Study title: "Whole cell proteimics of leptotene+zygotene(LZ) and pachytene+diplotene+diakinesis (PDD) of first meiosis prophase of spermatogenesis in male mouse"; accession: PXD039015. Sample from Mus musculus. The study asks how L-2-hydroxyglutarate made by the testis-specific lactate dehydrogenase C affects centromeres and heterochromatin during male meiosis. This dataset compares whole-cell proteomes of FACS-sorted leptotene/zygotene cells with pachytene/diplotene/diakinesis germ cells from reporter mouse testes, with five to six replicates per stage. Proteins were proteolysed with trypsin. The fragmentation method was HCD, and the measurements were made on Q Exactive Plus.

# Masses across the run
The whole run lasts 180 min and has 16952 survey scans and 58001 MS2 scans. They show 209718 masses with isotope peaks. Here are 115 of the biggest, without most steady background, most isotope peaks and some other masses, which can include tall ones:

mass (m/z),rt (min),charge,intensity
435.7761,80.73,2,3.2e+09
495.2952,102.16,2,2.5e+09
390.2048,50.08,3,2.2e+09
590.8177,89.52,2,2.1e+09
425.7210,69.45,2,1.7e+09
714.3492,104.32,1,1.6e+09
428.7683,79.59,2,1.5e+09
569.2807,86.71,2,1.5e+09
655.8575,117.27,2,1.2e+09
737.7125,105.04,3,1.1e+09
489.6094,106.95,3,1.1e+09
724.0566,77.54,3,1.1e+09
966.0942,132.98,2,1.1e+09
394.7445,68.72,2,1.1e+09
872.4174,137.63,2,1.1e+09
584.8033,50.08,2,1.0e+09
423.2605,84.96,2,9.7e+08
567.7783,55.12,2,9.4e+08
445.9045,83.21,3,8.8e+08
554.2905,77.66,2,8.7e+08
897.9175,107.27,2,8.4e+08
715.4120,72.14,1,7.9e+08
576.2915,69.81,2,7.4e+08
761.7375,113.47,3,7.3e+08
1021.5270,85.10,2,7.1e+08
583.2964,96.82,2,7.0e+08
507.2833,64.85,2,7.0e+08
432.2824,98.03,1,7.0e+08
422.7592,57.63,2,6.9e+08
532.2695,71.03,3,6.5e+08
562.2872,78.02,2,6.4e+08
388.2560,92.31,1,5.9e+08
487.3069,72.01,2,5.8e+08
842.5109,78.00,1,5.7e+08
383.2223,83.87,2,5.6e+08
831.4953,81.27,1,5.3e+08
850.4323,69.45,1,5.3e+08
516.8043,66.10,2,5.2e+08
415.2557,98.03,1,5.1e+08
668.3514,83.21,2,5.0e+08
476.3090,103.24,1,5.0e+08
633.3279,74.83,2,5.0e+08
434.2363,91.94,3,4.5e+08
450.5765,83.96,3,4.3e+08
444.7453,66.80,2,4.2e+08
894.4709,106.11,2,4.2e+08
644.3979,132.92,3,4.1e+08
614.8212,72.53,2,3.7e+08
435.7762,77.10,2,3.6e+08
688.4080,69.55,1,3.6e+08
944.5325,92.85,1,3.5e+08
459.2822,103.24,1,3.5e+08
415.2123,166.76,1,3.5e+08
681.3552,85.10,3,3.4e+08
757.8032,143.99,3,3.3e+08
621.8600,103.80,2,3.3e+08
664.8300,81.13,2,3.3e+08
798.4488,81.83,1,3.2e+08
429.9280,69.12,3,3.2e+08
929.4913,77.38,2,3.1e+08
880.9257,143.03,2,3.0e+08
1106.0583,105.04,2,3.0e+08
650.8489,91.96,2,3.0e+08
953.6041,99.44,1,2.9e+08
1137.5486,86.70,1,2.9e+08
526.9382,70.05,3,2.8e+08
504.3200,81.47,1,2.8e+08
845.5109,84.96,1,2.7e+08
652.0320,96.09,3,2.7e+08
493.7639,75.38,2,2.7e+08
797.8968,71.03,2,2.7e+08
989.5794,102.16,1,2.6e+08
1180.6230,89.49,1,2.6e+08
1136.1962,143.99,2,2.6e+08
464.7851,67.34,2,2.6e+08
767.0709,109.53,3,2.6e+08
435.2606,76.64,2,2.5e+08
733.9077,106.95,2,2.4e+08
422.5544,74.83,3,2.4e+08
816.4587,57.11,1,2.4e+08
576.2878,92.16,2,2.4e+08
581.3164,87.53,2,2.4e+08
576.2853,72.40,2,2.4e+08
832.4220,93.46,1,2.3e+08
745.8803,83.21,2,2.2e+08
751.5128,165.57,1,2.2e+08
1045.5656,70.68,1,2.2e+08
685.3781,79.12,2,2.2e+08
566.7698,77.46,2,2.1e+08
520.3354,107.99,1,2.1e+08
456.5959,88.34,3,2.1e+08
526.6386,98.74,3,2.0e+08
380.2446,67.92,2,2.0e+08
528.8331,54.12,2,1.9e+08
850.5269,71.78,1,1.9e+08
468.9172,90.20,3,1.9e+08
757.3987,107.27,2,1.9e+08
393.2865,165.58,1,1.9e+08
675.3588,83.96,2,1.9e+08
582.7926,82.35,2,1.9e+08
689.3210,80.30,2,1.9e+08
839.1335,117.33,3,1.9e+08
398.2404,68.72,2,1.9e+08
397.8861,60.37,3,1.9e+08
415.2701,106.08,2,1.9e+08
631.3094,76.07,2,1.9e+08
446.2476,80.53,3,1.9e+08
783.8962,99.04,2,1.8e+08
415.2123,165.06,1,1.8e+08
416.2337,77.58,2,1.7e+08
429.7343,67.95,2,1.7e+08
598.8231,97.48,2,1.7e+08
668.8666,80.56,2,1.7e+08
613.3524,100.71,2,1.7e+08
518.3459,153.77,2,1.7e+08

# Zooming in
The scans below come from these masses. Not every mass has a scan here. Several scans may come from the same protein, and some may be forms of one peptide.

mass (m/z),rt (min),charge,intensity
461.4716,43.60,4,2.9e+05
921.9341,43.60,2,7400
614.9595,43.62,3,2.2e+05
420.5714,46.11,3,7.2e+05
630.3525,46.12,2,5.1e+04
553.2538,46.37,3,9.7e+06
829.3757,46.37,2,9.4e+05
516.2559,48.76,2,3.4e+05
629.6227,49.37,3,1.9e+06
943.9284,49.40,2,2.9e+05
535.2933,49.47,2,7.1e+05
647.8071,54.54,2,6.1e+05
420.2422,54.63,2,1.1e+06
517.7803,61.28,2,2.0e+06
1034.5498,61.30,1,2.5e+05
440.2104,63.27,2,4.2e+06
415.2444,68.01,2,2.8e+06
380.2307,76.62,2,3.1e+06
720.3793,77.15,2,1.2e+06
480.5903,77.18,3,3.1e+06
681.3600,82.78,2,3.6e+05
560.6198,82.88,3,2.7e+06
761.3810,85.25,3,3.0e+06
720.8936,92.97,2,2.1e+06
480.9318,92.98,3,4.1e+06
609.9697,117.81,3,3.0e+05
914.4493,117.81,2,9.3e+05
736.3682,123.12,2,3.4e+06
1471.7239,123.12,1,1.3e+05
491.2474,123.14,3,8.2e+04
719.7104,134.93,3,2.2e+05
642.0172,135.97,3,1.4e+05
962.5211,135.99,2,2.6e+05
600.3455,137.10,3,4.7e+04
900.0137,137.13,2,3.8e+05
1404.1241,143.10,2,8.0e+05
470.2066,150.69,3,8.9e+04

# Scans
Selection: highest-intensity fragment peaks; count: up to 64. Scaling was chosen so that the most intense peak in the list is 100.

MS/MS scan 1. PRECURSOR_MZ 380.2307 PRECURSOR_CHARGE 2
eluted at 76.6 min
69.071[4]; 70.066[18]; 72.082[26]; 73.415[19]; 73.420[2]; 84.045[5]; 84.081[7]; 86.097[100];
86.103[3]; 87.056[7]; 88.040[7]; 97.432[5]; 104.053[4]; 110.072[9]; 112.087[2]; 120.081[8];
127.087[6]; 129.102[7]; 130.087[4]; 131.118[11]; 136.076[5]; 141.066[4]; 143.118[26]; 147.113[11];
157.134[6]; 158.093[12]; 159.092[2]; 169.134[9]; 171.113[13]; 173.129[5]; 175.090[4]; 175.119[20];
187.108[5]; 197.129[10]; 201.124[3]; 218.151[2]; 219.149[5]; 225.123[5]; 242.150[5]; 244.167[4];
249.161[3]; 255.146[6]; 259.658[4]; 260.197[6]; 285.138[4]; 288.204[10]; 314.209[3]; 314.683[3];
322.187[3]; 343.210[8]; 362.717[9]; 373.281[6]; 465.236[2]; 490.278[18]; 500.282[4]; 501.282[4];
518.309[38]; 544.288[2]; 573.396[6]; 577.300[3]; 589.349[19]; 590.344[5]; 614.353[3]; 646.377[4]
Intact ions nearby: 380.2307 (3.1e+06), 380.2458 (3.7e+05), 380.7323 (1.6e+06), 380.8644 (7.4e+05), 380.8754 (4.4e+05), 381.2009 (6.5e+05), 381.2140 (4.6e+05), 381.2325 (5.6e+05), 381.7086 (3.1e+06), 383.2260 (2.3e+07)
Peaks accounted for: 175.119 = y1 +R | 343.210 = y3 +AP | 490.278 = y4 +F | 589.349 = y5 +V | 171.113 = b2 +AV | 158.093 = y1-NH3 | 255.146 = y2-NH3 | 143.118 = a2 | 70.066 = immonium P | 72.082 = immonium V | 112.087 = immonium R-NH3 | 120.081 = immonium F
Interpretation: AVVFAPR
Certainty: strong, 90%
Also possible: -
Source protein: Calmodulin-lysine N-methyltransferase (Camkmt, Q3U2J5)

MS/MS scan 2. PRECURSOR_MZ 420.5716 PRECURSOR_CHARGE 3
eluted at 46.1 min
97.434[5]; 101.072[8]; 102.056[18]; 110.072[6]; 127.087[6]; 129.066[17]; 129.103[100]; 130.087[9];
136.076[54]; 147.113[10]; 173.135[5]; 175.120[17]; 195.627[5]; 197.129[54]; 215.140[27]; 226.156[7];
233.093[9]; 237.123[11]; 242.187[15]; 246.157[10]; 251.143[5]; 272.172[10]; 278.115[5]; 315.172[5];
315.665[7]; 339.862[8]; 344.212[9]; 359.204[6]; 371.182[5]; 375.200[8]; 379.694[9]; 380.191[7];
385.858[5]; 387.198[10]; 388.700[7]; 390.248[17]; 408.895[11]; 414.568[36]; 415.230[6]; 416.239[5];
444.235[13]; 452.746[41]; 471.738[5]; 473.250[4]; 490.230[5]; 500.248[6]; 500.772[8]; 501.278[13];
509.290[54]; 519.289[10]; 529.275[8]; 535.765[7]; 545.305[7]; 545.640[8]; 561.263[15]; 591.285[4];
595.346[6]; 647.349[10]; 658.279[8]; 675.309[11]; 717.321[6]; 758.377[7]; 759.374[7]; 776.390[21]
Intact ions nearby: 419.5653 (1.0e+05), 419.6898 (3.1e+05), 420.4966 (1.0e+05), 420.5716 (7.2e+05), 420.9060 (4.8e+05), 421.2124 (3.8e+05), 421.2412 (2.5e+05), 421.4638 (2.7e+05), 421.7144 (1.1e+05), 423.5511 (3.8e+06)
Peaks accounted for: 147.113 = y1 +K | 390.248 = y3 +SR | 195.627 = y3++ | 519.289 = y4 +E | 647.349 = y5 +Q | 776.390 = y6 +E | 388.700 = y6++ | 452.746 = y7++ +K | 509.290 = y8++ +L | 339.862 = y8+++ | 129.103 = y1-H2O | 130.087 = y1-NH3 | 501.278 = y4-H2O | 251.143 = y4-H2O++ | 315.172 = y5-H2O++ | 315.665 = y5-NH3++ | 758.377 = y6-H2O | 379.694 = y6-H2O++ | 444.235 = y7-NH3++ | 500.772 = y8-NH3++ | 595.346 = b5-H2O | 102.056 = a1 | 215.140 = a2 | 414.568 = precursor-H2O+++ | 242.187 = internal-LK | 101.072 = immonium Q
Interpretation: EILKEQESRK
Certainty: very strong, 99%
Also possible: -
Source protein: Parkinson disease protein 7 homolog (Park7, Q99LX0)

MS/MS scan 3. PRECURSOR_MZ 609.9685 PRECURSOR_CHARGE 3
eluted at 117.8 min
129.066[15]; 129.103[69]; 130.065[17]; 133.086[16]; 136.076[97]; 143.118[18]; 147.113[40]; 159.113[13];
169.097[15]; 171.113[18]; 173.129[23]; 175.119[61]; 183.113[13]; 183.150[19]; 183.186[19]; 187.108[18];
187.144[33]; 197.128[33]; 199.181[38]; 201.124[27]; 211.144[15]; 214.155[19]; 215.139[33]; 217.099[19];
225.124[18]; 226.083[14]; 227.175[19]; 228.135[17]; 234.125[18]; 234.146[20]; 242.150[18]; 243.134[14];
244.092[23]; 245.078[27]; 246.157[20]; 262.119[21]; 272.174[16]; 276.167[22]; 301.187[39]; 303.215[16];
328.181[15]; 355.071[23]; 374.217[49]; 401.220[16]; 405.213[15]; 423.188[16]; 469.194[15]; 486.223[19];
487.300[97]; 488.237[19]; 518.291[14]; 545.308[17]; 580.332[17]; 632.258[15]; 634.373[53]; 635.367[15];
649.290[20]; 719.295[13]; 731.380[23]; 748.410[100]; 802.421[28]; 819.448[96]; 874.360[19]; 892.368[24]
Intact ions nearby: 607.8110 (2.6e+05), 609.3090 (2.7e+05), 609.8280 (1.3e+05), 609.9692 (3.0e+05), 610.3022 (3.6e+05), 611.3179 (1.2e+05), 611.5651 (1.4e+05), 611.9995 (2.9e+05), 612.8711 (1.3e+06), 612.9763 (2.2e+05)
Peaks accounted for: 175.119 = y1 +R | 246.157 = y2 +A | 374.217 = y3 +Q | 487.300 = y4 +L | 634.373 = y5 +F | 748.410 = y6 +N | 819.448 = y7 +A | 242.150 = b2 +QL | 486.223 = b4 +DE | 649.290 = b5 +Y | 731.380 = y6-NH3 | 802.421 = y7-NH3 | 225.124 = b2-NH3 | 469.194 = b4-NH3 | 632.258 = b5-NH3 | 719.295 = b6-NH3 | 892.368 = b8-H2O | 214.155 = a2 | 143.118 = internal-VA-CO | 159.113 = internal-SV-CO | 169.097 = internal-SV-H2O | 171.113 = internal-VA | 187.108 = internal-SV | 234.125 = internal-NF-CO | 245.078 = internal-DE | 262.119 = internal-NF | 136.076 = immonium Y
Interpretation: QLDEYSSSVANFLQAR
Certainty: very strong, 99%
Also possible: -
Source protein: Long-chain fatty acid transport protein 4 (Slc27a4, Q91VE0)

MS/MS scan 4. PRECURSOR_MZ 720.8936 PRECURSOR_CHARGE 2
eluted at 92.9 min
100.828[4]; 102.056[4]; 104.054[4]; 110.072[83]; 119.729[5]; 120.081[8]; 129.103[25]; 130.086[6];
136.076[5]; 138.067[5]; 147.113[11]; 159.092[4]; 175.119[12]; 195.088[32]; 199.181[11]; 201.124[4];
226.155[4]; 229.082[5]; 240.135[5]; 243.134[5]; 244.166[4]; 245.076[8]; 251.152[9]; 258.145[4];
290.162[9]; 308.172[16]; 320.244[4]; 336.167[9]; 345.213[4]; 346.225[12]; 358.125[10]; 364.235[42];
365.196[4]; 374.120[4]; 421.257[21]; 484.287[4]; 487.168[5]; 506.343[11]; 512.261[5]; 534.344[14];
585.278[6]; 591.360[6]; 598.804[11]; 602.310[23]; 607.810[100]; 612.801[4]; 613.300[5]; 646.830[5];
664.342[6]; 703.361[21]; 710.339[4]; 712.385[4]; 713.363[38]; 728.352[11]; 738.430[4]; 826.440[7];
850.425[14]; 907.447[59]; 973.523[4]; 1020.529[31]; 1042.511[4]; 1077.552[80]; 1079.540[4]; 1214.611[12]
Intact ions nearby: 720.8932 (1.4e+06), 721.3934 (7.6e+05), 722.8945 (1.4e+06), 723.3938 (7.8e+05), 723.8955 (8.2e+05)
Peaks accounted for: 175.119 = y1 +R | 602.310 = y5 | 703.361 = y6 +T | 850.425 = y7 +F | 907.447 = y8 +G | 1020.529 = y9 +L | 1077.552 = y10 +G | 1214.611 = y11 +H | 607.810 = y11++ | 364.235 = b3 +ILH | 421.257 = b4 +G | 534.344 = b5 +L | 591.360 = b6 +G | 738.430 = b7 +F | 585.278 = y5-NH3 | 598.804 = y11-H2O++ | 346.225 = b3-H2O | 199.181 = a2 | 506.343 = a5 | 712.385 = precursor-NH3++ | 195.088 = internal-HG | 251.152 = internal-LH | 308.172 = internal-LHG | 365.196 = internal-HGLG | 104.054 = immonium M | 110.072 = immonium H | 120.081 = immonium F
Interpretation: ILHGLGFTPAMQR
Certainty: very strong, 99%
Also possible: -
Source protein: ATP-binding cassette sub-family F member 2 (Abcf2, Q99LE6)

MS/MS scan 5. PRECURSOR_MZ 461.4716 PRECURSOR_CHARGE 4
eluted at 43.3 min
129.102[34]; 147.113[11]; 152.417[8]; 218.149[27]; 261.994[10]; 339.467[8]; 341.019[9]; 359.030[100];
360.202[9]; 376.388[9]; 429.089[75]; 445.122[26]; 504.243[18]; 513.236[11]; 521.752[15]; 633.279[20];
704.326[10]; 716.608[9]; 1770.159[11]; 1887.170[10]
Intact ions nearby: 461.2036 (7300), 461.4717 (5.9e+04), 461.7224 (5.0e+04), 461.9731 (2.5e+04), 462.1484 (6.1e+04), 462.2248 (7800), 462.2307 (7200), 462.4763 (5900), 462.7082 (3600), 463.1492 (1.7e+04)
Peaks accounted for: 147.113 = y1 +K | 218.149 = y2 +A | 504.243 = y5 +NGD | 633.279 = y6 +E | 704.326 = y7 +A | 521.752 = b11++ | 129.102 = y1-H2O | 513.236 = b11-NH3++
Interpretation: GKADAGKDANNPAENGDAK
Certainty: strong, 90%
Also possible: -
Source protein: Non-histone chromosomal protein HMG-17 (Hmgn2, P09602)

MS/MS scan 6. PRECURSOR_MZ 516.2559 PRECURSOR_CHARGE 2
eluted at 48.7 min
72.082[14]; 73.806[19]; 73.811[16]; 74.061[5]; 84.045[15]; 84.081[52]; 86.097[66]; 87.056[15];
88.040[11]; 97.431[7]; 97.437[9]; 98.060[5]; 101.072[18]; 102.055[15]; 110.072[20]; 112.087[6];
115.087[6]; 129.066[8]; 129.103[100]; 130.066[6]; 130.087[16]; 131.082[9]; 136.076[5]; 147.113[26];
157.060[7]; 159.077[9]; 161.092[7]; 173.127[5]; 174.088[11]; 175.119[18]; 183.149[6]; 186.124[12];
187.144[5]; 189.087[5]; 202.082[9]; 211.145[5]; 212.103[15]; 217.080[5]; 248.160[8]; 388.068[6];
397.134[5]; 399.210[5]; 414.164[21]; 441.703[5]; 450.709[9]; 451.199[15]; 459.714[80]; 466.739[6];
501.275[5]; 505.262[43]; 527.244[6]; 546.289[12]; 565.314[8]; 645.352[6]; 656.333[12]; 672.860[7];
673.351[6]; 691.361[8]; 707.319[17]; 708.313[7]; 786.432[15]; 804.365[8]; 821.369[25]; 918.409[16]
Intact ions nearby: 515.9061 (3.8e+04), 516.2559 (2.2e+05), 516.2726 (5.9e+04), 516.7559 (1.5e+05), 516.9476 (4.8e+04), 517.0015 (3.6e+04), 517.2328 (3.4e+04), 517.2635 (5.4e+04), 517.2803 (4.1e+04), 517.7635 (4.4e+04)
Peaks accounted for: 147.113 = y1 +K | 505.262 = y5 | 707.319 = y7 +SD | 821.369 = y8 +N | 918.409 = y9 +P | 459.714 = y9++ | 211.145 = b2 +IP | 527.244 = b5 +NSD | 129.103 = y1-H2O | 130.087 = y1-NH3 | 450.709 = y9-H2O++ | 451.199 = y9-NH3++ | 183.149 = a2 | 414.164 = internal-PNSD | 84.081 = immonium K-NH3 | 86.097 = immonium L/I | 87.056 = immonium N | 88.040 = immonium D
Interpretation: IPNSDPSSSK
Certainty: very strong, 99%
Also possible: -
Source protein: Squalene synthase (Fdft1, P53798)

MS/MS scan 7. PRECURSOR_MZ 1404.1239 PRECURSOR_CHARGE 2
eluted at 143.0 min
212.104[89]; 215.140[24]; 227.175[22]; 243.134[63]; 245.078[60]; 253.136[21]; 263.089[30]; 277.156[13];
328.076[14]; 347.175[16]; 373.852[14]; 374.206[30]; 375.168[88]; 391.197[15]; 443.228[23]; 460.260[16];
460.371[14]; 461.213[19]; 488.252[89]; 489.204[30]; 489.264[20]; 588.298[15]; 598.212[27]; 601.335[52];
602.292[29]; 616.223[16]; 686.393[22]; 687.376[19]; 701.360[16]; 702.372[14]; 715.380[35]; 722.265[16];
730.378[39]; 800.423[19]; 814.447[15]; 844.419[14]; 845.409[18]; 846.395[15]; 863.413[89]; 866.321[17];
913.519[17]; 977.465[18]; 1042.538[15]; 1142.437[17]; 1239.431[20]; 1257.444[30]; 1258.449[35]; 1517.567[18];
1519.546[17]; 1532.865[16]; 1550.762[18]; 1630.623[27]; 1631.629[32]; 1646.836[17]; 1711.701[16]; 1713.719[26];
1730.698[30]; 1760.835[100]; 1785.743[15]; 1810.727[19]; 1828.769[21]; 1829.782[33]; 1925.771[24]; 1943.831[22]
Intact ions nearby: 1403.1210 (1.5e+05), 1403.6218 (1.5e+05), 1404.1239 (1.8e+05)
Peaks accounted for: 263.089 = y2 +ED | 489.264 = y4 +LL | 863.413 = y7 +PNY | 977.465 = y8 +N | 1257.444 = b12 | 1517.567 = b14 +PY | 1630.623 = b15 +L | 1828.769 = b17 +VV | 245.078 = y2-H2O | 845.409 = y7-H2O | 846.395 = y7-NH3 | 616.223 = b7-H2O | 866.321 = b9-H2O | 1239.431 = b12-H2O | 1711.701 = b16-H2O | 1925.771 = b18-NH3 | 375.168 = internal-PNY | 391.197 = internal-NYL | 488.252 = internal-PNYL | 601.335 = internal-PNYLL | 686.393 = internal-PYLVVN | 730.378 = internal-PNYLLE | 1258.449 = b12 M+1 | 1631.629 = b15 M+1 | 1829.782 = b17 M+1
Interpretation: GSSEGSESYEEDPYLVVNPNYLLED picked at isotope +2
Certainty: strong, 90%
Also possible: -
Source protein: DNA replication licensing factor MCM6 (Mcm6, P97311)

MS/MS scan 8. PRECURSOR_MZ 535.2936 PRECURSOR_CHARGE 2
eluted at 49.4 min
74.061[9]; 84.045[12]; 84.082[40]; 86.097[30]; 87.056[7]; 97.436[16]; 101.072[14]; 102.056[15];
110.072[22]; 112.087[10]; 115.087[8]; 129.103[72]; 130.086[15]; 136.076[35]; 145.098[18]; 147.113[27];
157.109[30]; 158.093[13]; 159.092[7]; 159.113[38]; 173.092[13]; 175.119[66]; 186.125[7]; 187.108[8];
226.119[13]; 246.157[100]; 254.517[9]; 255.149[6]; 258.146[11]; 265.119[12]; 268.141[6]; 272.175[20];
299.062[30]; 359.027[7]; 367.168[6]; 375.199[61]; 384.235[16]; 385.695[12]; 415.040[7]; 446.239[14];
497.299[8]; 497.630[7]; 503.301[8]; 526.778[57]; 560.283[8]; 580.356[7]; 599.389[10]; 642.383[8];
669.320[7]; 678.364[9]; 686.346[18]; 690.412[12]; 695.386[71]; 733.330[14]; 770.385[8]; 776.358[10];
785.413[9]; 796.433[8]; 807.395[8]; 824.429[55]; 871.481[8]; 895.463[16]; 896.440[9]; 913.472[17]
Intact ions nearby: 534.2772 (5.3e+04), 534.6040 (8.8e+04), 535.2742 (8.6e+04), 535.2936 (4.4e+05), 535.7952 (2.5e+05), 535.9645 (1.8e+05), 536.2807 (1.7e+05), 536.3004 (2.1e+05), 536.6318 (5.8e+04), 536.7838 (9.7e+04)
Peaks accounted for: 175.119 = y1 +R | 246.157 = y2 +A | 375.199 = y3 +E | 686.346 = y6 +PVD | 785.413 = y7 +V | 913.472 = y8 +Q | 384.235 = b3 +RQV | 580.356 = b5 +PV | 695.386 = b6 +D | 824.429 = b7 +E | 895.463 = b8 +A | 157.109 = y1-H2O | 158.093 = y1-NH3 | 669.320 = y6-NH3 | 896.440 = y8-NH3 | 268.141 = b2-NH3 | 807.395 = b7-NH3 | 796.433 = a7 | 526.778 = precursor-NH3++ | 84.045 = immonium E-H2O | 101.072 = immonium Q | 102.056 = immonium E | 112.087 = immonium R-NH3
Interpretation: RQVPVDEAR
Certainty: very strong, 99%
Also possible: -
Source protein: Ras-related protein Ral-B (Ralb, Q9JIW9)

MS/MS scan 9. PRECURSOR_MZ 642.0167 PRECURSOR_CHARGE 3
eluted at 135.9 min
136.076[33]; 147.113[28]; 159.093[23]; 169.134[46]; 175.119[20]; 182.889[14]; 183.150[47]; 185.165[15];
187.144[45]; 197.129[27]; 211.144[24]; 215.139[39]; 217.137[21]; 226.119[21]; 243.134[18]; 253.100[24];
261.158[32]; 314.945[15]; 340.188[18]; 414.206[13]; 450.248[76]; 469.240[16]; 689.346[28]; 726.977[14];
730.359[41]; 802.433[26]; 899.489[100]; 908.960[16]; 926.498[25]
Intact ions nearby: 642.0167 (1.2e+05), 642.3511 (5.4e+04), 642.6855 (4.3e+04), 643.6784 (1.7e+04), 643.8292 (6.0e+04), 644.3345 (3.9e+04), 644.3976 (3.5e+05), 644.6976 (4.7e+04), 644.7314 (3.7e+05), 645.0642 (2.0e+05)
Peaks accounted for: 147.113 = y1 +K | 261.158 = y2 +N | 689.346 = y6 | 802.433 = y7 +L | 899.489 = y8 +P | 450.248 = y8++ | 730.359 = b6 | 926.498 = b8 +PV | 217.137 = a2 | 169.134 = internal-PV-CO | 183.150 = internal-PL-CO | 197.129 = internal-PV | 211.144 = internal-PL | 215.139 = internal-LE-CO | 243.134 = internal-LE | 340.188 = internal-PLE | 159.093 = immonium W
Interpretation: LMLGWEPVVPLEEGLNK
Certainty: strong, 90%
Also possible: -
Source protein: UDP-glucuronic acid decarboxylase 1 (Uxs1, Q91XL3)

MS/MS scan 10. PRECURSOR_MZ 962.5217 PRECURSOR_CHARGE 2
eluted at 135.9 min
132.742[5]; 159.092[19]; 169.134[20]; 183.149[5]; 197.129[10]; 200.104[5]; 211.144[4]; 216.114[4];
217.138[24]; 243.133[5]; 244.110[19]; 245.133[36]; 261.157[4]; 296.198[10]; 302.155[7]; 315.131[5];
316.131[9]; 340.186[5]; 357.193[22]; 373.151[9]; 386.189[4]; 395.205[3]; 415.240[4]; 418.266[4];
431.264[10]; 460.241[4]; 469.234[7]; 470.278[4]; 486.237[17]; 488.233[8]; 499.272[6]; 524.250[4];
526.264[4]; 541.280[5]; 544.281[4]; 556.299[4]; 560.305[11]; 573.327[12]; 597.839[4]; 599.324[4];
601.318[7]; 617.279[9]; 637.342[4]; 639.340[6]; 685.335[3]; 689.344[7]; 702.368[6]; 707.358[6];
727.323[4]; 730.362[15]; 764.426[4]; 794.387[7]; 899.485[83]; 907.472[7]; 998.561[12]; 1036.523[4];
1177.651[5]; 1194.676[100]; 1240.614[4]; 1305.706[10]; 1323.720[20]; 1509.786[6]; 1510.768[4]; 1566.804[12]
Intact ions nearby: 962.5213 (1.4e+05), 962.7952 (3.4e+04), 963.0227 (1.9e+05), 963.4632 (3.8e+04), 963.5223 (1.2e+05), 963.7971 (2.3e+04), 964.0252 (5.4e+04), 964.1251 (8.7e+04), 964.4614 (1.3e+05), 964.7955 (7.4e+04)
Same neutral mass as scan 9, in a different charge state and at about the same time. Recurring here: scan 9's b6, y2, y6 and y8.
Peaks accounted for: 261.157 = y2 +NK | 431.264 = y4 +GL | 560.305 = y5 +E | 689.344 = y6 +E | 899.485 = y8 +PL | 998.561 = y9 +V | 1194.676 = y11 +PV | 597.839 = y11++ | 1323.720 = y12 +E | 1509.786 = y13 +W | 1566.804 = y14 +G | 245.133 = b2 +LM | 415.240 = b4 +LG | 601.318 = b5 +W | 730.362 = b6 +E | 1177.651 = y11-NH3 | 1305.706 = y12-H2O | 217.138 = a2 | 573.327 = a5 | 702.368 = a6 | 169.134 = internal-PV-CO | 183.149 = internal-PL-CO | 197.129 = internal-PV | 211.144 = internal-PL | 216.114 = internal-GW-CO | 243.133 = internal-LE | 244.110 = internal-GW | 296.198 = internal-PVV | 302.155 = internal-MLG | 316.131 = internal-WE | 340.186 = internal-PLE | 357.193 = internal-LGW | 373.151 = internal-GWE | 469.234 = internal-PLEE | 486.237 = internal-LGWE | 488.233 = internal-MLGW | 639.340 = internal-PLEEGL | 159.092 = immonium W
Interpretation: LMLGWEPVVPLEEGLNK
Certainty: very strong, 99%
Also possible: -
Source protein: UDP-glucuronic acid decarboxylase 1 (Uxs1, Q91XL3)

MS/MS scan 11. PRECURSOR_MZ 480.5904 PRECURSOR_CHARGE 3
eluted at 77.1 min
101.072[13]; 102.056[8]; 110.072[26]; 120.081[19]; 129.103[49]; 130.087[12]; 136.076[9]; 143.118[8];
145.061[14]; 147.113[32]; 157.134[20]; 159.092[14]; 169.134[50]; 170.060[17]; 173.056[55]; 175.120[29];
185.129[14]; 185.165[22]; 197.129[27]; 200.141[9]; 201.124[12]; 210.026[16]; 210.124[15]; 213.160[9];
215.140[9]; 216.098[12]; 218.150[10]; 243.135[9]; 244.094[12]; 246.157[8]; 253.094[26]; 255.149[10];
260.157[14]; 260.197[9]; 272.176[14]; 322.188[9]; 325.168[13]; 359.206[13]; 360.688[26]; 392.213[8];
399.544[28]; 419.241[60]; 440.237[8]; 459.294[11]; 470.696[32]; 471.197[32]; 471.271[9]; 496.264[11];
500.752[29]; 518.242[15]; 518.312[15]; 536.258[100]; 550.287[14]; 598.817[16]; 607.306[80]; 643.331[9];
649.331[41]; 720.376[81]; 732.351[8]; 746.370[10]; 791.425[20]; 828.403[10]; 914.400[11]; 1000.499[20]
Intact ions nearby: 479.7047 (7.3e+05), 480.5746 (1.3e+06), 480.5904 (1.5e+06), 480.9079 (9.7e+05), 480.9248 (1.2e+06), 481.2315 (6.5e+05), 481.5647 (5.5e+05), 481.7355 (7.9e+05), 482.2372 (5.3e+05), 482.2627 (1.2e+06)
Peaks accounted for: 147.113 = y1 +K | 218.150 = y2 +A | 392.213 = y4 +SS | 607.306 = y7 +AGS | 791.425 = y9 +AI | 253.094 = b2 +HD | 649.331 = b6 | 325.168 = b6++ | 720.376 = b7 +A | 360.688 = b7++ | 129.103 = y1-H2O | 130.087 = y1-NH3 | 200.141 = y2-H2O | 201.124 = y2-NH3 | 643.331 = y14-NH3++ | 216.098 = internal-AGS | 110.072 = immonium H
Interpretation: HDPSVIAIAGSSSAK
Certainty: very strong, 99%
Also possible: -
Source protein: Nuclear pore complex protein Nup160 (Nup160, Q9Z0W3)
Looks chimeric with: DGAPVATNAFHSPR, charge 3, m/z 480.57; its peaks: 173.056 = b2 | 175.120 = y1 | 244.094 = b3 | 359.206 = y3 | 496.264 = y4 | 1000.499 = y9

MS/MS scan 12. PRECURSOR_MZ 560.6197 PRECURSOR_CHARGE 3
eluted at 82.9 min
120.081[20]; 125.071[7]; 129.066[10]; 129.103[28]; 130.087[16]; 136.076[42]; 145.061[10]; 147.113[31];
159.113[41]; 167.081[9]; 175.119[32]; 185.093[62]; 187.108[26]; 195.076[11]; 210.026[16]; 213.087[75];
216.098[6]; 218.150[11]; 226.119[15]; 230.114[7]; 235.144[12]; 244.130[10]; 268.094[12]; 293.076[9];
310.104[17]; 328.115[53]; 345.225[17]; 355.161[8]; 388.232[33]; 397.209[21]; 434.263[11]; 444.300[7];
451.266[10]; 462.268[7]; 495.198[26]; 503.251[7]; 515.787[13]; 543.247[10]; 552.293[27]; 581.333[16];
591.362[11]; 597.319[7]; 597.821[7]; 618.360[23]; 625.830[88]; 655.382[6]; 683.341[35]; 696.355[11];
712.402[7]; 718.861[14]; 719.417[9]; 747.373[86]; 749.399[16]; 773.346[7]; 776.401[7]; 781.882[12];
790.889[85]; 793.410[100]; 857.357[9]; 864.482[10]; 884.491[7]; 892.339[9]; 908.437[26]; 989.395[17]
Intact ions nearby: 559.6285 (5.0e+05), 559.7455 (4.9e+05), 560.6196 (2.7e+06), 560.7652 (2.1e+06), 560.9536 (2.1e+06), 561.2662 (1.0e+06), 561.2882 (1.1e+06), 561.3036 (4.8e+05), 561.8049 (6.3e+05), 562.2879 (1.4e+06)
Peaks accounted for: 175.119 = y1 +R | 345.225 = y3 +GL | 451.266 = y8++ | 515.787 = y9++ +E | 597.319 = y10++ +Y | 625.830 = y11++ +G | 683.341 = y12++ +D | 718.861 = y13++ +A | 747.373 = y14++ +G | 790.889 = y15++ +S | 187.108 = b2 +VS | 244.130 = b3 +G | 884.491 = y8-NH3 | 781.882 = y15-H2O++ | 226.119 = b3-H2O | 159.113 = a2 | 216.098 = internal-SGA | 136.076 = immonium Y | 597.821 = y10++ M+1
Interpretation: VSGADGYETEGIRGLR
Certainty: very strong, 99%
Also possible: -
Source protein: DNA replication licensing factor MCM6 (Mcm6, P97311)

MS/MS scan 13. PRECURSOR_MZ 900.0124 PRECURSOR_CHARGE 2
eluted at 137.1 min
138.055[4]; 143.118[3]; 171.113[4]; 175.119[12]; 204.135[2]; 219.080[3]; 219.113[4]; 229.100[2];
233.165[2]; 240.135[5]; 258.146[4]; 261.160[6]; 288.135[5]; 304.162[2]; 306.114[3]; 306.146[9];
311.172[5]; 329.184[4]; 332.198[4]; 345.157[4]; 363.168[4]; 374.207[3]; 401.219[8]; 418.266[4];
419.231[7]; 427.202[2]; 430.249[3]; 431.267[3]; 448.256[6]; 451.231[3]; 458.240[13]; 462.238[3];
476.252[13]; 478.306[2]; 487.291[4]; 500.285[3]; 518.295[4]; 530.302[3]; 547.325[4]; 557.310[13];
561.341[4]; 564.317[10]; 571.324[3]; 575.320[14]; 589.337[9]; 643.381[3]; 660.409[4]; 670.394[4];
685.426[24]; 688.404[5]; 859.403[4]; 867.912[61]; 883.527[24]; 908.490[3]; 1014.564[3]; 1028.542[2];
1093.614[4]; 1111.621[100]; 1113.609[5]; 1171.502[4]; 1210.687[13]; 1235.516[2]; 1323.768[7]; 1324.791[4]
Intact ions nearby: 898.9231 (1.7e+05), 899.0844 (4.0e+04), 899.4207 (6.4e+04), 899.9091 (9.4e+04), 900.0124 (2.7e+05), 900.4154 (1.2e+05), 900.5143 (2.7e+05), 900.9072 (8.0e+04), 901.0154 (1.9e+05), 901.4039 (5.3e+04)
Peaks accounted for: 204.135 = y2 +GK | 418.266 = y4 +TL | 685.426 = y7 +PGL | 883.527 = y9 +PT | 1014.564 = y10 +M | 1111.621 = y11 +P | 1210.687 = y12 +V | 1323.768 = y13 +L | 171.113 = b2 +GI | 258.146 = b3 +S | 329.184 = b4 +A | 476.252 = b5 +F | 589.337 = b6 +L | 688.404 = b7 +V | 1093.614 = y11-H2O | 240.135 = b3-H2O | 311.172 = b4-H2O | 458.240 = b5-H2O | 571.324 = b6-H2O | 670.394 = b7-H2O | 143.118 = a2 | 448.256 = a5 | 561.341 = a6 | 660.409 = a7 | 219.113 = internal-AF | 229.100 = internal-PM | 233.165 = internal-FL-CO | 261.160 = internal-FL | 288.135 = internal-SAF-H2O | 306.146 = internal-SAF | 332.198 = internal-AFL | 419.231 = internal-ISAF | 427.202 = internal-PMPT | 431.267 = internal-AFLV
Interpretation: GISAFLVPMPTPGLTLGK
Certainty: very strong, 99%
Also possible: -
Source protein: Short-chain specific acyl-CoA dehydrogenase, mitochondrial (Acads, Q07417)

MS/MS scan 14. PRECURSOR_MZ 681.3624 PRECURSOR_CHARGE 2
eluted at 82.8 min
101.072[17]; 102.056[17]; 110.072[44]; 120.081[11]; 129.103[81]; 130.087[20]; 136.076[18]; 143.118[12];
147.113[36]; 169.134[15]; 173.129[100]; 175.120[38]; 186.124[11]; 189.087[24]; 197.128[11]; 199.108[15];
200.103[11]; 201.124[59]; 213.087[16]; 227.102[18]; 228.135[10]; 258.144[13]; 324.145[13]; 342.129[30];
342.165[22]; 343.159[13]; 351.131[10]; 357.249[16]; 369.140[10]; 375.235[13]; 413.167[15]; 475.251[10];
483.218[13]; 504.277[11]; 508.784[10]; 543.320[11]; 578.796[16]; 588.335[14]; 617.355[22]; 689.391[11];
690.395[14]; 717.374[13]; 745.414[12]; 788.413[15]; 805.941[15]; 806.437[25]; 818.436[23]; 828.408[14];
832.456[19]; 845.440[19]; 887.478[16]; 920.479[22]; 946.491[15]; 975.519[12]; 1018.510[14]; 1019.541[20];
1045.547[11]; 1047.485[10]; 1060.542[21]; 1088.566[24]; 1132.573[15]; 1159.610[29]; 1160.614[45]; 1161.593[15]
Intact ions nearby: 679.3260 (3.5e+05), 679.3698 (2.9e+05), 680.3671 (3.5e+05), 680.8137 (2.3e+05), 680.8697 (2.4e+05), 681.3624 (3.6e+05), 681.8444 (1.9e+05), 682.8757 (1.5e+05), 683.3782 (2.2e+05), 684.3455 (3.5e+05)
Peaks accounted for: 175.120 = y1 +R | 375.235 = y3 +LS | 504.277 = y4 +E | 617.355 = y5 +L | 745.414 = y6 +Q | 832.456 = y7 +S | 946.491 = y8 +N | 1060.542 = y9 +N | 189.087 = b2 +TS | 578.796 = y10-NH3++ | 101.072 = immonium Q | 102.056 = immonium E
Interpretation: TSLNNSQLELSR
Certainty: strong, 90%
Also possible: -
Source protein: Protein Daple (Ccdc88c, Q6VGS5)

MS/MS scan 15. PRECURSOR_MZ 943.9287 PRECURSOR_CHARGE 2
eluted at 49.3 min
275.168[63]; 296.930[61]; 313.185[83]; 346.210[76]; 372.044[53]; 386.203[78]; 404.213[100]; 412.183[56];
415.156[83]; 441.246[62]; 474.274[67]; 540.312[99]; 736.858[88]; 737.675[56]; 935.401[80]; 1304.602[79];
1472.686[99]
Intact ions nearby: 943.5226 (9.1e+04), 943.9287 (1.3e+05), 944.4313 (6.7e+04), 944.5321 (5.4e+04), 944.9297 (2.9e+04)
Peaks accounted for: 275.168 = y2 +QK | 346.210 = y3 +A | 474.274 = y4 +Q | 1304.602 = y12 | 1472.686 = y14 +PA | 736.858 = y14++ | 415.156 = b4 | 935.401 = precursor-NH3++ | 412.183 = internal-NPAE
Interpretation: DANNPAENGDAKTDQAQK
Certainty: strong, 90%
Also possible: -
Source protein: Non-histone chromosomal protein HMG-17 (Hmgn2, P09602)

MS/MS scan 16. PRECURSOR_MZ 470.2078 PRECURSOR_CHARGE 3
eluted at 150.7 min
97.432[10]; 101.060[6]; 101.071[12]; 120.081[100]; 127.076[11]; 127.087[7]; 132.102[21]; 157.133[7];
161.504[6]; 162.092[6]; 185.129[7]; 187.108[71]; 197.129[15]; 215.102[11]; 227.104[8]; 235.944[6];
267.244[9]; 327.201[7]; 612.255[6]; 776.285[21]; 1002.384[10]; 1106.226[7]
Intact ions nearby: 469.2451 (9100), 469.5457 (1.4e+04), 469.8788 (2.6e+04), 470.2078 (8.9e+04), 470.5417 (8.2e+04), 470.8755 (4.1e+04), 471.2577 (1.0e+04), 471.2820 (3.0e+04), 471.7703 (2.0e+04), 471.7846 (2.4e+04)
Peaks accounted for: -
Interpretation: no confident match

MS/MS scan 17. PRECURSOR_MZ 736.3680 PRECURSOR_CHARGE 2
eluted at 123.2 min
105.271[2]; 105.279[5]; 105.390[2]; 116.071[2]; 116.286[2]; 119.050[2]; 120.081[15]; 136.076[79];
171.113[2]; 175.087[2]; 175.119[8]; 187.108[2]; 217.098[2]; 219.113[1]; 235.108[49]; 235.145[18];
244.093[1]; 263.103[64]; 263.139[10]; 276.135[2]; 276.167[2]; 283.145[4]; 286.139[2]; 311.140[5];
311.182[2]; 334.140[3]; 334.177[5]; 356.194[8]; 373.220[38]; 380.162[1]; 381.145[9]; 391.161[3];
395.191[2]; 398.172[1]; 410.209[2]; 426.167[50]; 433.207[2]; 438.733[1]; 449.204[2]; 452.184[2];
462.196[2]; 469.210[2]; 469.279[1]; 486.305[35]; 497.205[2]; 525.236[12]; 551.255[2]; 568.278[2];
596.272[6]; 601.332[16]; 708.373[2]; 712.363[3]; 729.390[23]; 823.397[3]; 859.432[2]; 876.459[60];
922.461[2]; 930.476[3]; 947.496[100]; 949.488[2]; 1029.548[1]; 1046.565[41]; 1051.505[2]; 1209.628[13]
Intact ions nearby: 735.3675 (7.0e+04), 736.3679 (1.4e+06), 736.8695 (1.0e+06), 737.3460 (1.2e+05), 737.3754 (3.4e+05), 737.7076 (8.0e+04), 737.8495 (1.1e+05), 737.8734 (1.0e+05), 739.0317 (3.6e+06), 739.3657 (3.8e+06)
Peaks accounted for: 175.119 = y1 +R | 276.167 = y2 +T | 373.220 = y3 +P | 486.305 = y4 +L | 601.332 = y5 +D | 729.390 = y6 +Q | 876.459 = y7 +F | 438.733 = y7++ | 947.496 = y8 +A | 1046.565 = y9 +V | 1209.628 = y10 +Y | 263.103 = b2 +DF | 426.167 = b3 +Y | 525.236 = b4 +V | 596.272 = b5 +A | 356.194 = y3-NH3 | 469.279 = y4-NH3 | 712.363 = y6-NH3 | 859.432 = y7-NH3 | 930.476 = y8-NH3 | 235.108 = a2 | 398.172 = a3 | 568.278 = a5 | 171.113 = internal-VA | 219.113 = internal-AF | 235.145 = internal-YV-CO | 244.093 = internal-QD | 263.139 = internal-YV | 276.135 = internal-FQ | 283.145 = internal-FY-CO | 311.140 = internal-FY | 334.177 = internal-YVA | 391.161 = internal-FQD | 410.209 = internal-FYV | 462.196 = internal-AFQD | 120.081 = immonium F | 136.076 = immonium Y
Interpretation: DFYVAFQDLPTR
Certainty: very strong, 99%
Also possible: -
Source protein: DNA replication licensing factor MCM6 (Mcm6, P97311)

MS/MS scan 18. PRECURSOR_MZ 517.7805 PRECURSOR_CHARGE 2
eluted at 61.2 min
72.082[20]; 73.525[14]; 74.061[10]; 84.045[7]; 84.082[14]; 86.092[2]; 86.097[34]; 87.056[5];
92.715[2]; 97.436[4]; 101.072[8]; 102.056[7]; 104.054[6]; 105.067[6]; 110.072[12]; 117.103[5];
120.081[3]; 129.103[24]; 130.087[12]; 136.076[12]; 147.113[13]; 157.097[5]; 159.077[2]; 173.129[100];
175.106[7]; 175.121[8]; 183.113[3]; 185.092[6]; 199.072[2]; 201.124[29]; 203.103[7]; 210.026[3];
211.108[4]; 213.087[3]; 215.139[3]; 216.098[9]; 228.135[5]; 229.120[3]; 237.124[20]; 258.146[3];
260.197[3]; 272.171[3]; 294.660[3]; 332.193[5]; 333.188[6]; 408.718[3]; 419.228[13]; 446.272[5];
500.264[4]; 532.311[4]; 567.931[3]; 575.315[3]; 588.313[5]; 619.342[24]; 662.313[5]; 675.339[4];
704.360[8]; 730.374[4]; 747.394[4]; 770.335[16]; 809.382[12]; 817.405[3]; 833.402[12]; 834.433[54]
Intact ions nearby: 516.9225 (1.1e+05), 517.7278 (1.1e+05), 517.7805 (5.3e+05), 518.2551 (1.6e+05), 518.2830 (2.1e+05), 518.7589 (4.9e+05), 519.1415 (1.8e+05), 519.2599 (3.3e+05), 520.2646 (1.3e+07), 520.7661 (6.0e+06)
Peaks accounted for: 147.113 = y1 +K | 332.193 = y3 +GQ | 419.228 = y4 +S | 532.311 = y5 +I | 619.342 = y6 +S | 747.394 = y7 +Q | 834.433 = y8 +S | 201.124 = b2 +SI | 129.103 = y1-H2O | 130.087 = y1-NH3 | 258.146 = y2-NH3 | 730.374 = y7-NH3 | 817.405 = y8-NH3 | 408.718 = y8-H2O++ | 183.113 = b2-H2O | 173.129 = a2 | 216.098 = internal-SQ | 84.045 = immonium Q-NH3 | 84.082 = immonium K-NH3 | 86.097 = immonium L/I | 101.072 = immonium Q
Interpretation: SISQSISGQK
Certainty: very strong, 99%
Also possible: -
Source protein: Transcriptional repressor p66-beta (Gatad2b, Q8VHR5)

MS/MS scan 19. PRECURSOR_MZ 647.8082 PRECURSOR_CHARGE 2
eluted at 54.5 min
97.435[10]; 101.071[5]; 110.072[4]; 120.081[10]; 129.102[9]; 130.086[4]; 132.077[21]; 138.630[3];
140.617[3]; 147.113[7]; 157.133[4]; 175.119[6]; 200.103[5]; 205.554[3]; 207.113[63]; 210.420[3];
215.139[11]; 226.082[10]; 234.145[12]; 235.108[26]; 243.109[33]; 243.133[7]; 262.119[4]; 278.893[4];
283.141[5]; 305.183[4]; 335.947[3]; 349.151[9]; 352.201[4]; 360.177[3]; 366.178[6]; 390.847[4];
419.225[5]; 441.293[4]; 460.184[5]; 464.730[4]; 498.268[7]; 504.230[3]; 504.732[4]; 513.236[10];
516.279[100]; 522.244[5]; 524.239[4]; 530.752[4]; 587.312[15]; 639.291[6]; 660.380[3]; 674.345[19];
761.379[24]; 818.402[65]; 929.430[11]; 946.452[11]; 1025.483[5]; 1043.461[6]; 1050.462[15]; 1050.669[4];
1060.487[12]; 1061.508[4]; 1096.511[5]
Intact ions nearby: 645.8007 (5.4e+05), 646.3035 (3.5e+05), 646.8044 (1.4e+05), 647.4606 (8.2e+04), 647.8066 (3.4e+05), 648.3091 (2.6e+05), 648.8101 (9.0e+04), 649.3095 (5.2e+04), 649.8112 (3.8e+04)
Peaks accounted for: 147.113 = y1 +K | 234.145 = y2 +S | 305.183 = y3 +A | 419.225 = y5 +GG | 516.279 = y6 +P | 587.312 = y7 +A | 674.345 = y8 +S | 761.379 = y9 +S | 818.402 = y10 +G | 946.452 = y11 +Q | 1060.487 = y12 +N | 530.752 = y12++ | 235.108 = b2 +SF | 349.151 = b3 +N | 129.102 = y1-H2O | 130.086 = y1-NH3 | 498.268 = y6-H2O | 929.430 = y11-NH3 | 464.730 = y11-H2O++ | 522.244 = y12-NH3++ | 460.184 = b4-NH3 | 1043.461 = b12-H2O | 207.113 = a2 | 639.291 = precursor-NH3++ | 243.109 = internal-NQ | 262.119 = internal-FN | 283.141 = internal-APGG | 101.071 = immonium Q | 120.081 = immonium F
Interpretation: SFNQGSSAPGGASK
Certainty: very strong, 99%
Also possible: -
Source protein: Isoform 4 of Protein lin-28 homolog B (Lin28b, Q45KJ6-4)

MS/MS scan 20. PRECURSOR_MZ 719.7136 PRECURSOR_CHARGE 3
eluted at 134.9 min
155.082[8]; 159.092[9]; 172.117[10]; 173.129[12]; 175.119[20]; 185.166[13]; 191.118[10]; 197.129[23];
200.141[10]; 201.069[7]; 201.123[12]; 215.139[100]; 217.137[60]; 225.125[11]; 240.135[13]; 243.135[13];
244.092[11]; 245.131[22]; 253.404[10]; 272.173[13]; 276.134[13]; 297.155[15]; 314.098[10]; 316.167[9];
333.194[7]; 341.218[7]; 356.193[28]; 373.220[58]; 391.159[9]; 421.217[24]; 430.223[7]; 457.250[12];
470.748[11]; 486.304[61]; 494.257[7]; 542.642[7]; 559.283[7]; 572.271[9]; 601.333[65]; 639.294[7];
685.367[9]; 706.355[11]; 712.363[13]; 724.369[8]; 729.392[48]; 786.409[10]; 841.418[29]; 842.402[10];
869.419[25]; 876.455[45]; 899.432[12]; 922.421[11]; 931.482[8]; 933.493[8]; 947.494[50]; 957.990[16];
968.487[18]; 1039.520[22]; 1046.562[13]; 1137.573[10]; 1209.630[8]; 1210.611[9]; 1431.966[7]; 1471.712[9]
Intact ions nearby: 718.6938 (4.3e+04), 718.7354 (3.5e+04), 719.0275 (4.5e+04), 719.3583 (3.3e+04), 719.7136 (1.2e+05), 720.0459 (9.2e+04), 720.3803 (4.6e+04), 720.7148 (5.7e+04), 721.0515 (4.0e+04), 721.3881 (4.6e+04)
Relative to scan 17, the neutral mass is about 685.40 Da heavier. Shared peaks include that scan's y3, y4, y5, y6, y7, y8, y9 and y10. Shifted by that mass: that scan's b4 to 1210.611 (b10 here).
Peaks accounted for: 175.119 = y1 +R | 373.220 = y3 +PT | 486.304 = y4 +L | 601.333 = y5 +D | 729.392 = y6 +Q | 876.455 = y7 +F | 947.494 = y8 +A | 1046.562 = y9 +V | 1209.630 = y10 +Y | 1471.712 = y12 +DF | 957.990 = y16++ | 243.135 = b2 +EI | 1210.611 = b10 | 356.193 = y3-NH3 | 712.363 = y6-NH3 | 430.223 = y7-NH3++ | 225.125 = b2-H2O | 706.355 = b12-NH3++ | 215.139 = a2 | 200.141 = internal-AK | 244.092 = internal-QD | 276.134 = internal-FQ | 316.167 = internal-PFA | 391.159 = internal-FQD
Interpretation: EIPFAKDFYVAFQDLPTR
Certainty: strong, 90%
Also possible: -
Source protein: DNA replication licensing factor MCM6 (Mcm6, P97311)

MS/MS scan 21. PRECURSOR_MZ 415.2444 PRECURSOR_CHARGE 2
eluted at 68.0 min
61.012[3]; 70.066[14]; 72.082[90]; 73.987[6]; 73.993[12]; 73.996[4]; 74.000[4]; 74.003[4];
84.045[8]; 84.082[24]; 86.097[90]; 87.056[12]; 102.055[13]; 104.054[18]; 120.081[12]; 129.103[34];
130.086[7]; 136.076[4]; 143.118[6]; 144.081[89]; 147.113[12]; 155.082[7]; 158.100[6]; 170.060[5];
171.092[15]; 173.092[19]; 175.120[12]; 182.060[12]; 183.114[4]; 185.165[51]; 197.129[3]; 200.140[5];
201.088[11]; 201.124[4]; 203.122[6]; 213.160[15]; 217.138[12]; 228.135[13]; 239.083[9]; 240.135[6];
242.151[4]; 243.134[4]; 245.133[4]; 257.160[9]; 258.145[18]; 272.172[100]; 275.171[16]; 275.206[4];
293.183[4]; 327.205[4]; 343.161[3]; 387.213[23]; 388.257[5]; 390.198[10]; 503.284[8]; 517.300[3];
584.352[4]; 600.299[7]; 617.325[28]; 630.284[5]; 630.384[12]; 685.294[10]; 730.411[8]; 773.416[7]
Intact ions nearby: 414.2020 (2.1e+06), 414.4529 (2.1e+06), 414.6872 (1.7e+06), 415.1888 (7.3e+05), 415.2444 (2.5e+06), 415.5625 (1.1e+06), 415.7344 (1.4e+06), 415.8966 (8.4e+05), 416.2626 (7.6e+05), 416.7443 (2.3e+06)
Peaks accounted for: 147.113 = y1 +K | 275.171 = y2 +Q | 390.198 = y3 +D | 503.284 = y4 +I | 617.325 = y5 +N | 730.411 = y6 +L | 213.160 = b2 +VL | 327.205 = b3 +N | 129.103 = y1-H2O | 130.086 = y1-NH3 | 257.160 = y2-H2O | 258.145 = y2-NH3 | 600.299 = y5-NH3 | 185.165 = a2 | 343.161 = internal-NID | 72.082 = immonium V | 84.045 = immonium Q-NH3 | 84.082 = immonium K-NH3 | 86.097 = immonium L/I | 87.056 = immonium N
Interpretation: VLNIDQK
Certainty: very strong, 99%
Also possible: -
Source protein: Protein archease (Zbtb8os, Q505B7)

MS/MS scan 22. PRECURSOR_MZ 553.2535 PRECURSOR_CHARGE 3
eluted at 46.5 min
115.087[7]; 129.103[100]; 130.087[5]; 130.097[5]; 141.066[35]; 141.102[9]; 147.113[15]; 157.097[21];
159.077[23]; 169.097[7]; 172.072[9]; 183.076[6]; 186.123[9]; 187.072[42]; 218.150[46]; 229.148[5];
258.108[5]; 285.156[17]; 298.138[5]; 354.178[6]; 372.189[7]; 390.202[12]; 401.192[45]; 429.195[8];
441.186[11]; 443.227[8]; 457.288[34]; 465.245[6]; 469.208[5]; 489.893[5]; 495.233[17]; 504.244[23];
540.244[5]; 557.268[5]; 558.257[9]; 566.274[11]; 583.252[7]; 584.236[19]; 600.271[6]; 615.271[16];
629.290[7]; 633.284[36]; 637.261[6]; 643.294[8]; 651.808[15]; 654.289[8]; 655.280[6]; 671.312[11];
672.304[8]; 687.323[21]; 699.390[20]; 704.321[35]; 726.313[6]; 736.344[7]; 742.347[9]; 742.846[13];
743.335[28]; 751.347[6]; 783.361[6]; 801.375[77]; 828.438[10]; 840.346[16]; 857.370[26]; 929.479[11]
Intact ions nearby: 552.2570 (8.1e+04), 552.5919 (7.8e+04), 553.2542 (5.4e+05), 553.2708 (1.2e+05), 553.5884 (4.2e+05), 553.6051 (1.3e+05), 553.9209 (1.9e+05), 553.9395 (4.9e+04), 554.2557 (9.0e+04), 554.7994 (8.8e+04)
Against scan 5, the neutral mass is about 185.12 Da lighter. Shared peaks include that scan's y1, y2, y5, y6 and y7. Moved by the same mass, divided by the ion's charge: that scan's b11++ to 429.195 (b9++ here).
Peaks accounted for: 147.113 = y1 +K | 218.150 = y2 +A | 390.202 = y4 +GD | 504.244 = y5 +N | 633.284 = y6 +E | 704.321 = y7 +A | 801.375 = y8 +P | 401.192 = y8++ | 672.304 = y13++ | 736.344 = y15++ +AG | 187.072 = b2 +AD | 258.108 = b3 +A | 443.227 = b5 +GK | 558.257 = b6 +D | 629.290 = b7 +A | 743.335 = b8 +N | 857.370 = b9 +N | 429.195 = b9++ | 129.103 = y1-H2O | 130.087 = y1-NH3 | 372.189 = y4-H2O | 615.271 = y6-H2O | 783.361 = y8-H2O | 540.244 = b6-H2O | 726.313 = b8-NH3 | 840.346 = b9-NH3 | 469.208 = b10-NH3++ | 654.289 = b14-H2O++ | 159.077 = a2 | 141.102 = internal-PA-CO | 169.097 = internal-PA | 172.072 = internal-NG | 186.123 = internal-GK | 298.138 = internal-PAE | 584.236 = internal-PAENGD
Interpretation: ADAGKDANNPAENGDAK
Certainty: very strong, 99%
Also possible: -
Source protein: Non-histone chromosomal protein HMG-17 (Hmgn2, P09602)
Looks chimeric with: GVQAGNSDTEGGQPGRK, charge 3, m/z 553.27; its peaks: 157.097 = b2 | 285.156 = b3 | 457.288 = y4 | 699.390 = y7 | 828.438 = y8 | 929.479 = y9

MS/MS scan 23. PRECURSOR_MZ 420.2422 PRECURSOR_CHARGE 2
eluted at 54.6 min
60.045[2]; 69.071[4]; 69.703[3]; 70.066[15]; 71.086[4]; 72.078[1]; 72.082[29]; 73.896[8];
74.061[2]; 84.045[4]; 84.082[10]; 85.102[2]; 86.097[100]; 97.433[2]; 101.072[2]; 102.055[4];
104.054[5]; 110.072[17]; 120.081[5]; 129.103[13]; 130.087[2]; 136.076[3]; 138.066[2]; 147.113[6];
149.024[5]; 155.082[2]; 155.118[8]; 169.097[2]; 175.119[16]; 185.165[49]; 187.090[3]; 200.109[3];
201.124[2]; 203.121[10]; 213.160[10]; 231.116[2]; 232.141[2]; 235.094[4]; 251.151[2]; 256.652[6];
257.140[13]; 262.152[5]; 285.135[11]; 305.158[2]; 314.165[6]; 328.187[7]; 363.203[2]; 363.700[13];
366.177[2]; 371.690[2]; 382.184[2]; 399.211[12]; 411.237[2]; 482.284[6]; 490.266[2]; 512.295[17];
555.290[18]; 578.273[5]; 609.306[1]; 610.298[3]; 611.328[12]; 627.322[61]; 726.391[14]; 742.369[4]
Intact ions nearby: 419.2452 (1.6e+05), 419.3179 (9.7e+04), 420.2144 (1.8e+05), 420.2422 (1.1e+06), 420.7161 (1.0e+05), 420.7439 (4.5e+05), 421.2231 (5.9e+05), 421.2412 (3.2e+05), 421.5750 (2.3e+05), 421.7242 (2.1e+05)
Peaks accounted for: 175.119 = y1 +R | 262.152 = y2 +S | 399.211 = y3 +H | 512.295 = y4 +L | 256.652 = y4++ | 627.322 = y5 +D | 314.165 = y5++ | 726.391 = y6 +V | 363.700 = y6++ | 213.160 = b2 +IV | 328.187 = b3 +D | 382.184 = y3-NH3 | 609.306 = y5-H2O | 610.298 = y5-NH3 | 305.158 = y5-H2O++ | 185.165 = a2 | 411.237 = precursor-H2O++ | 251.151 = internal-LH | 366.177 = internal-DLH | 60.045 = immonium S | 72.082 = immonium V | 86.097 = immonium L/I | 110.072 = immonium H
Interpretation: IVDLHSR
Certainty: very strong, 99%
Also possible: -
Source protein: DNA replication licensing factor MCM6 (Mcm6, P97311)

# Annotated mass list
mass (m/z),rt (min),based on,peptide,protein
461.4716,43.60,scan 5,GKADAGKDANNPAENGDAK,Hmgn2
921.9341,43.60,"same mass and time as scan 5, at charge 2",GKADAGKDANNPAENGDAK,Hmgn2
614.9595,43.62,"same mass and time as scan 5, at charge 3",GKADAGKDANNPAENGDAK,Hmgn2
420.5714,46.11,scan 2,EILKEQESRK,Park7
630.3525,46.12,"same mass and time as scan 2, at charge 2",EILKEQESRK,Park7
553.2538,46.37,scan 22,ADAGKDANNPAENGDAK,Hmgn2
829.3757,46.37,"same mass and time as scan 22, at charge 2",ADAGKDANNPAENGDAK,Hmgn2
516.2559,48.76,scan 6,IPNSDPSSSK,Fdft1
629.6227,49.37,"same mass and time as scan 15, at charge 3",DANNPAENGDAKTDQAQK,Hmgn2
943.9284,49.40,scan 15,DANNPAENGDAKTDQAQK,Hmgn2
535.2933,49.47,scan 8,RQVPVDEAR,Ralb
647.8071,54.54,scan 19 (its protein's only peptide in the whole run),SFNQGSSAPGGASK,Lin28b (rests on one peptide)
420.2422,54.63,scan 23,IVDLHSR,Mcm6
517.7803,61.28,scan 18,SISQSISGQK,Gatad2b
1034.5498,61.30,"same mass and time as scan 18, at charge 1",SISQSISGQK,Gatad2b
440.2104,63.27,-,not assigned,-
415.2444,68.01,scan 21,VLNIDQK,Zbtb8os
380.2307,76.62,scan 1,AVVFAPR,Camkmt
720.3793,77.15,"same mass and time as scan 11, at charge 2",HDPSVIAIAGSSSAK,Nup160
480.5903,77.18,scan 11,HDPSVIAIAGSSSAK,Nup160
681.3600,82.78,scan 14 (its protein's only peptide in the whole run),TSLNNSQLELSR,Ccdc88c (rests on one peptide)
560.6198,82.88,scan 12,VSGADGYETEGIRGLR,Mcm6
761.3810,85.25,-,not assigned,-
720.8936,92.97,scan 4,ILHGLGFTPAMQR,Abcf2
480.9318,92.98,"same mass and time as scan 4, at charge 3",ILHGLGFTPAMQR,Abcf2
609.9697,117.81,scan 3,QLDEYSSSVANFLQAR,Slc27a4
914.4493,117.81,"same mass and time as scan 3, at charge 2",QLDEYSSSVANFLQAR,Slc27a4
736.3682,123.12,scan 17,DFYVAFQDLPTR,Mcm6
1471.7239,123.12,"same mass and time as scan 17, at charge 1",DFYVAFQDLPTR,Mcm6
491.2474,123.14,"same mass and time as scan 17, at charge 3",DFYVAFQDLPTR,Mcm6
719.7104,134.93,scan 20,EIPFAKDFYVAFQDLPTR,Mcm6
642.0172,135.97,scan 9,LMLGWEPVVPLEEGLNK,Uxs1
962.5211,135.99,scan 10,LMLGWEPVVPLEEGLNK,Uxs1
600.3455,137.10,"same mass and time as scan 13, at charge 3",GISAFLVPMPTPGLTLGK,Acads
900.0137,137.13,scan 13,GISAFLVPMPTPGLTLGK,Acads
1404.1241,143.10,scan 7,GSSEGSESYEEDPYLVVNPNYLLED picked at isotope +2,Mcm6
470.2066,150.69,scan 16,not assigned,-

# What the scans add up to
- Scans 5, 15 and 22: 3 peptides of Non-histone chromosomal protein HMG-17 (Hmgn2, P09602). These scans cover residues 58-82 of its 90 residues.
- Scans 7, 12, 17, 20 and 23: 5 peptides of DNA replication licensing factor MCM6 (Mcm6, P97311). These scans cover residues 103-120, 270-285, 552-558 and 797-821 of its 821 residues.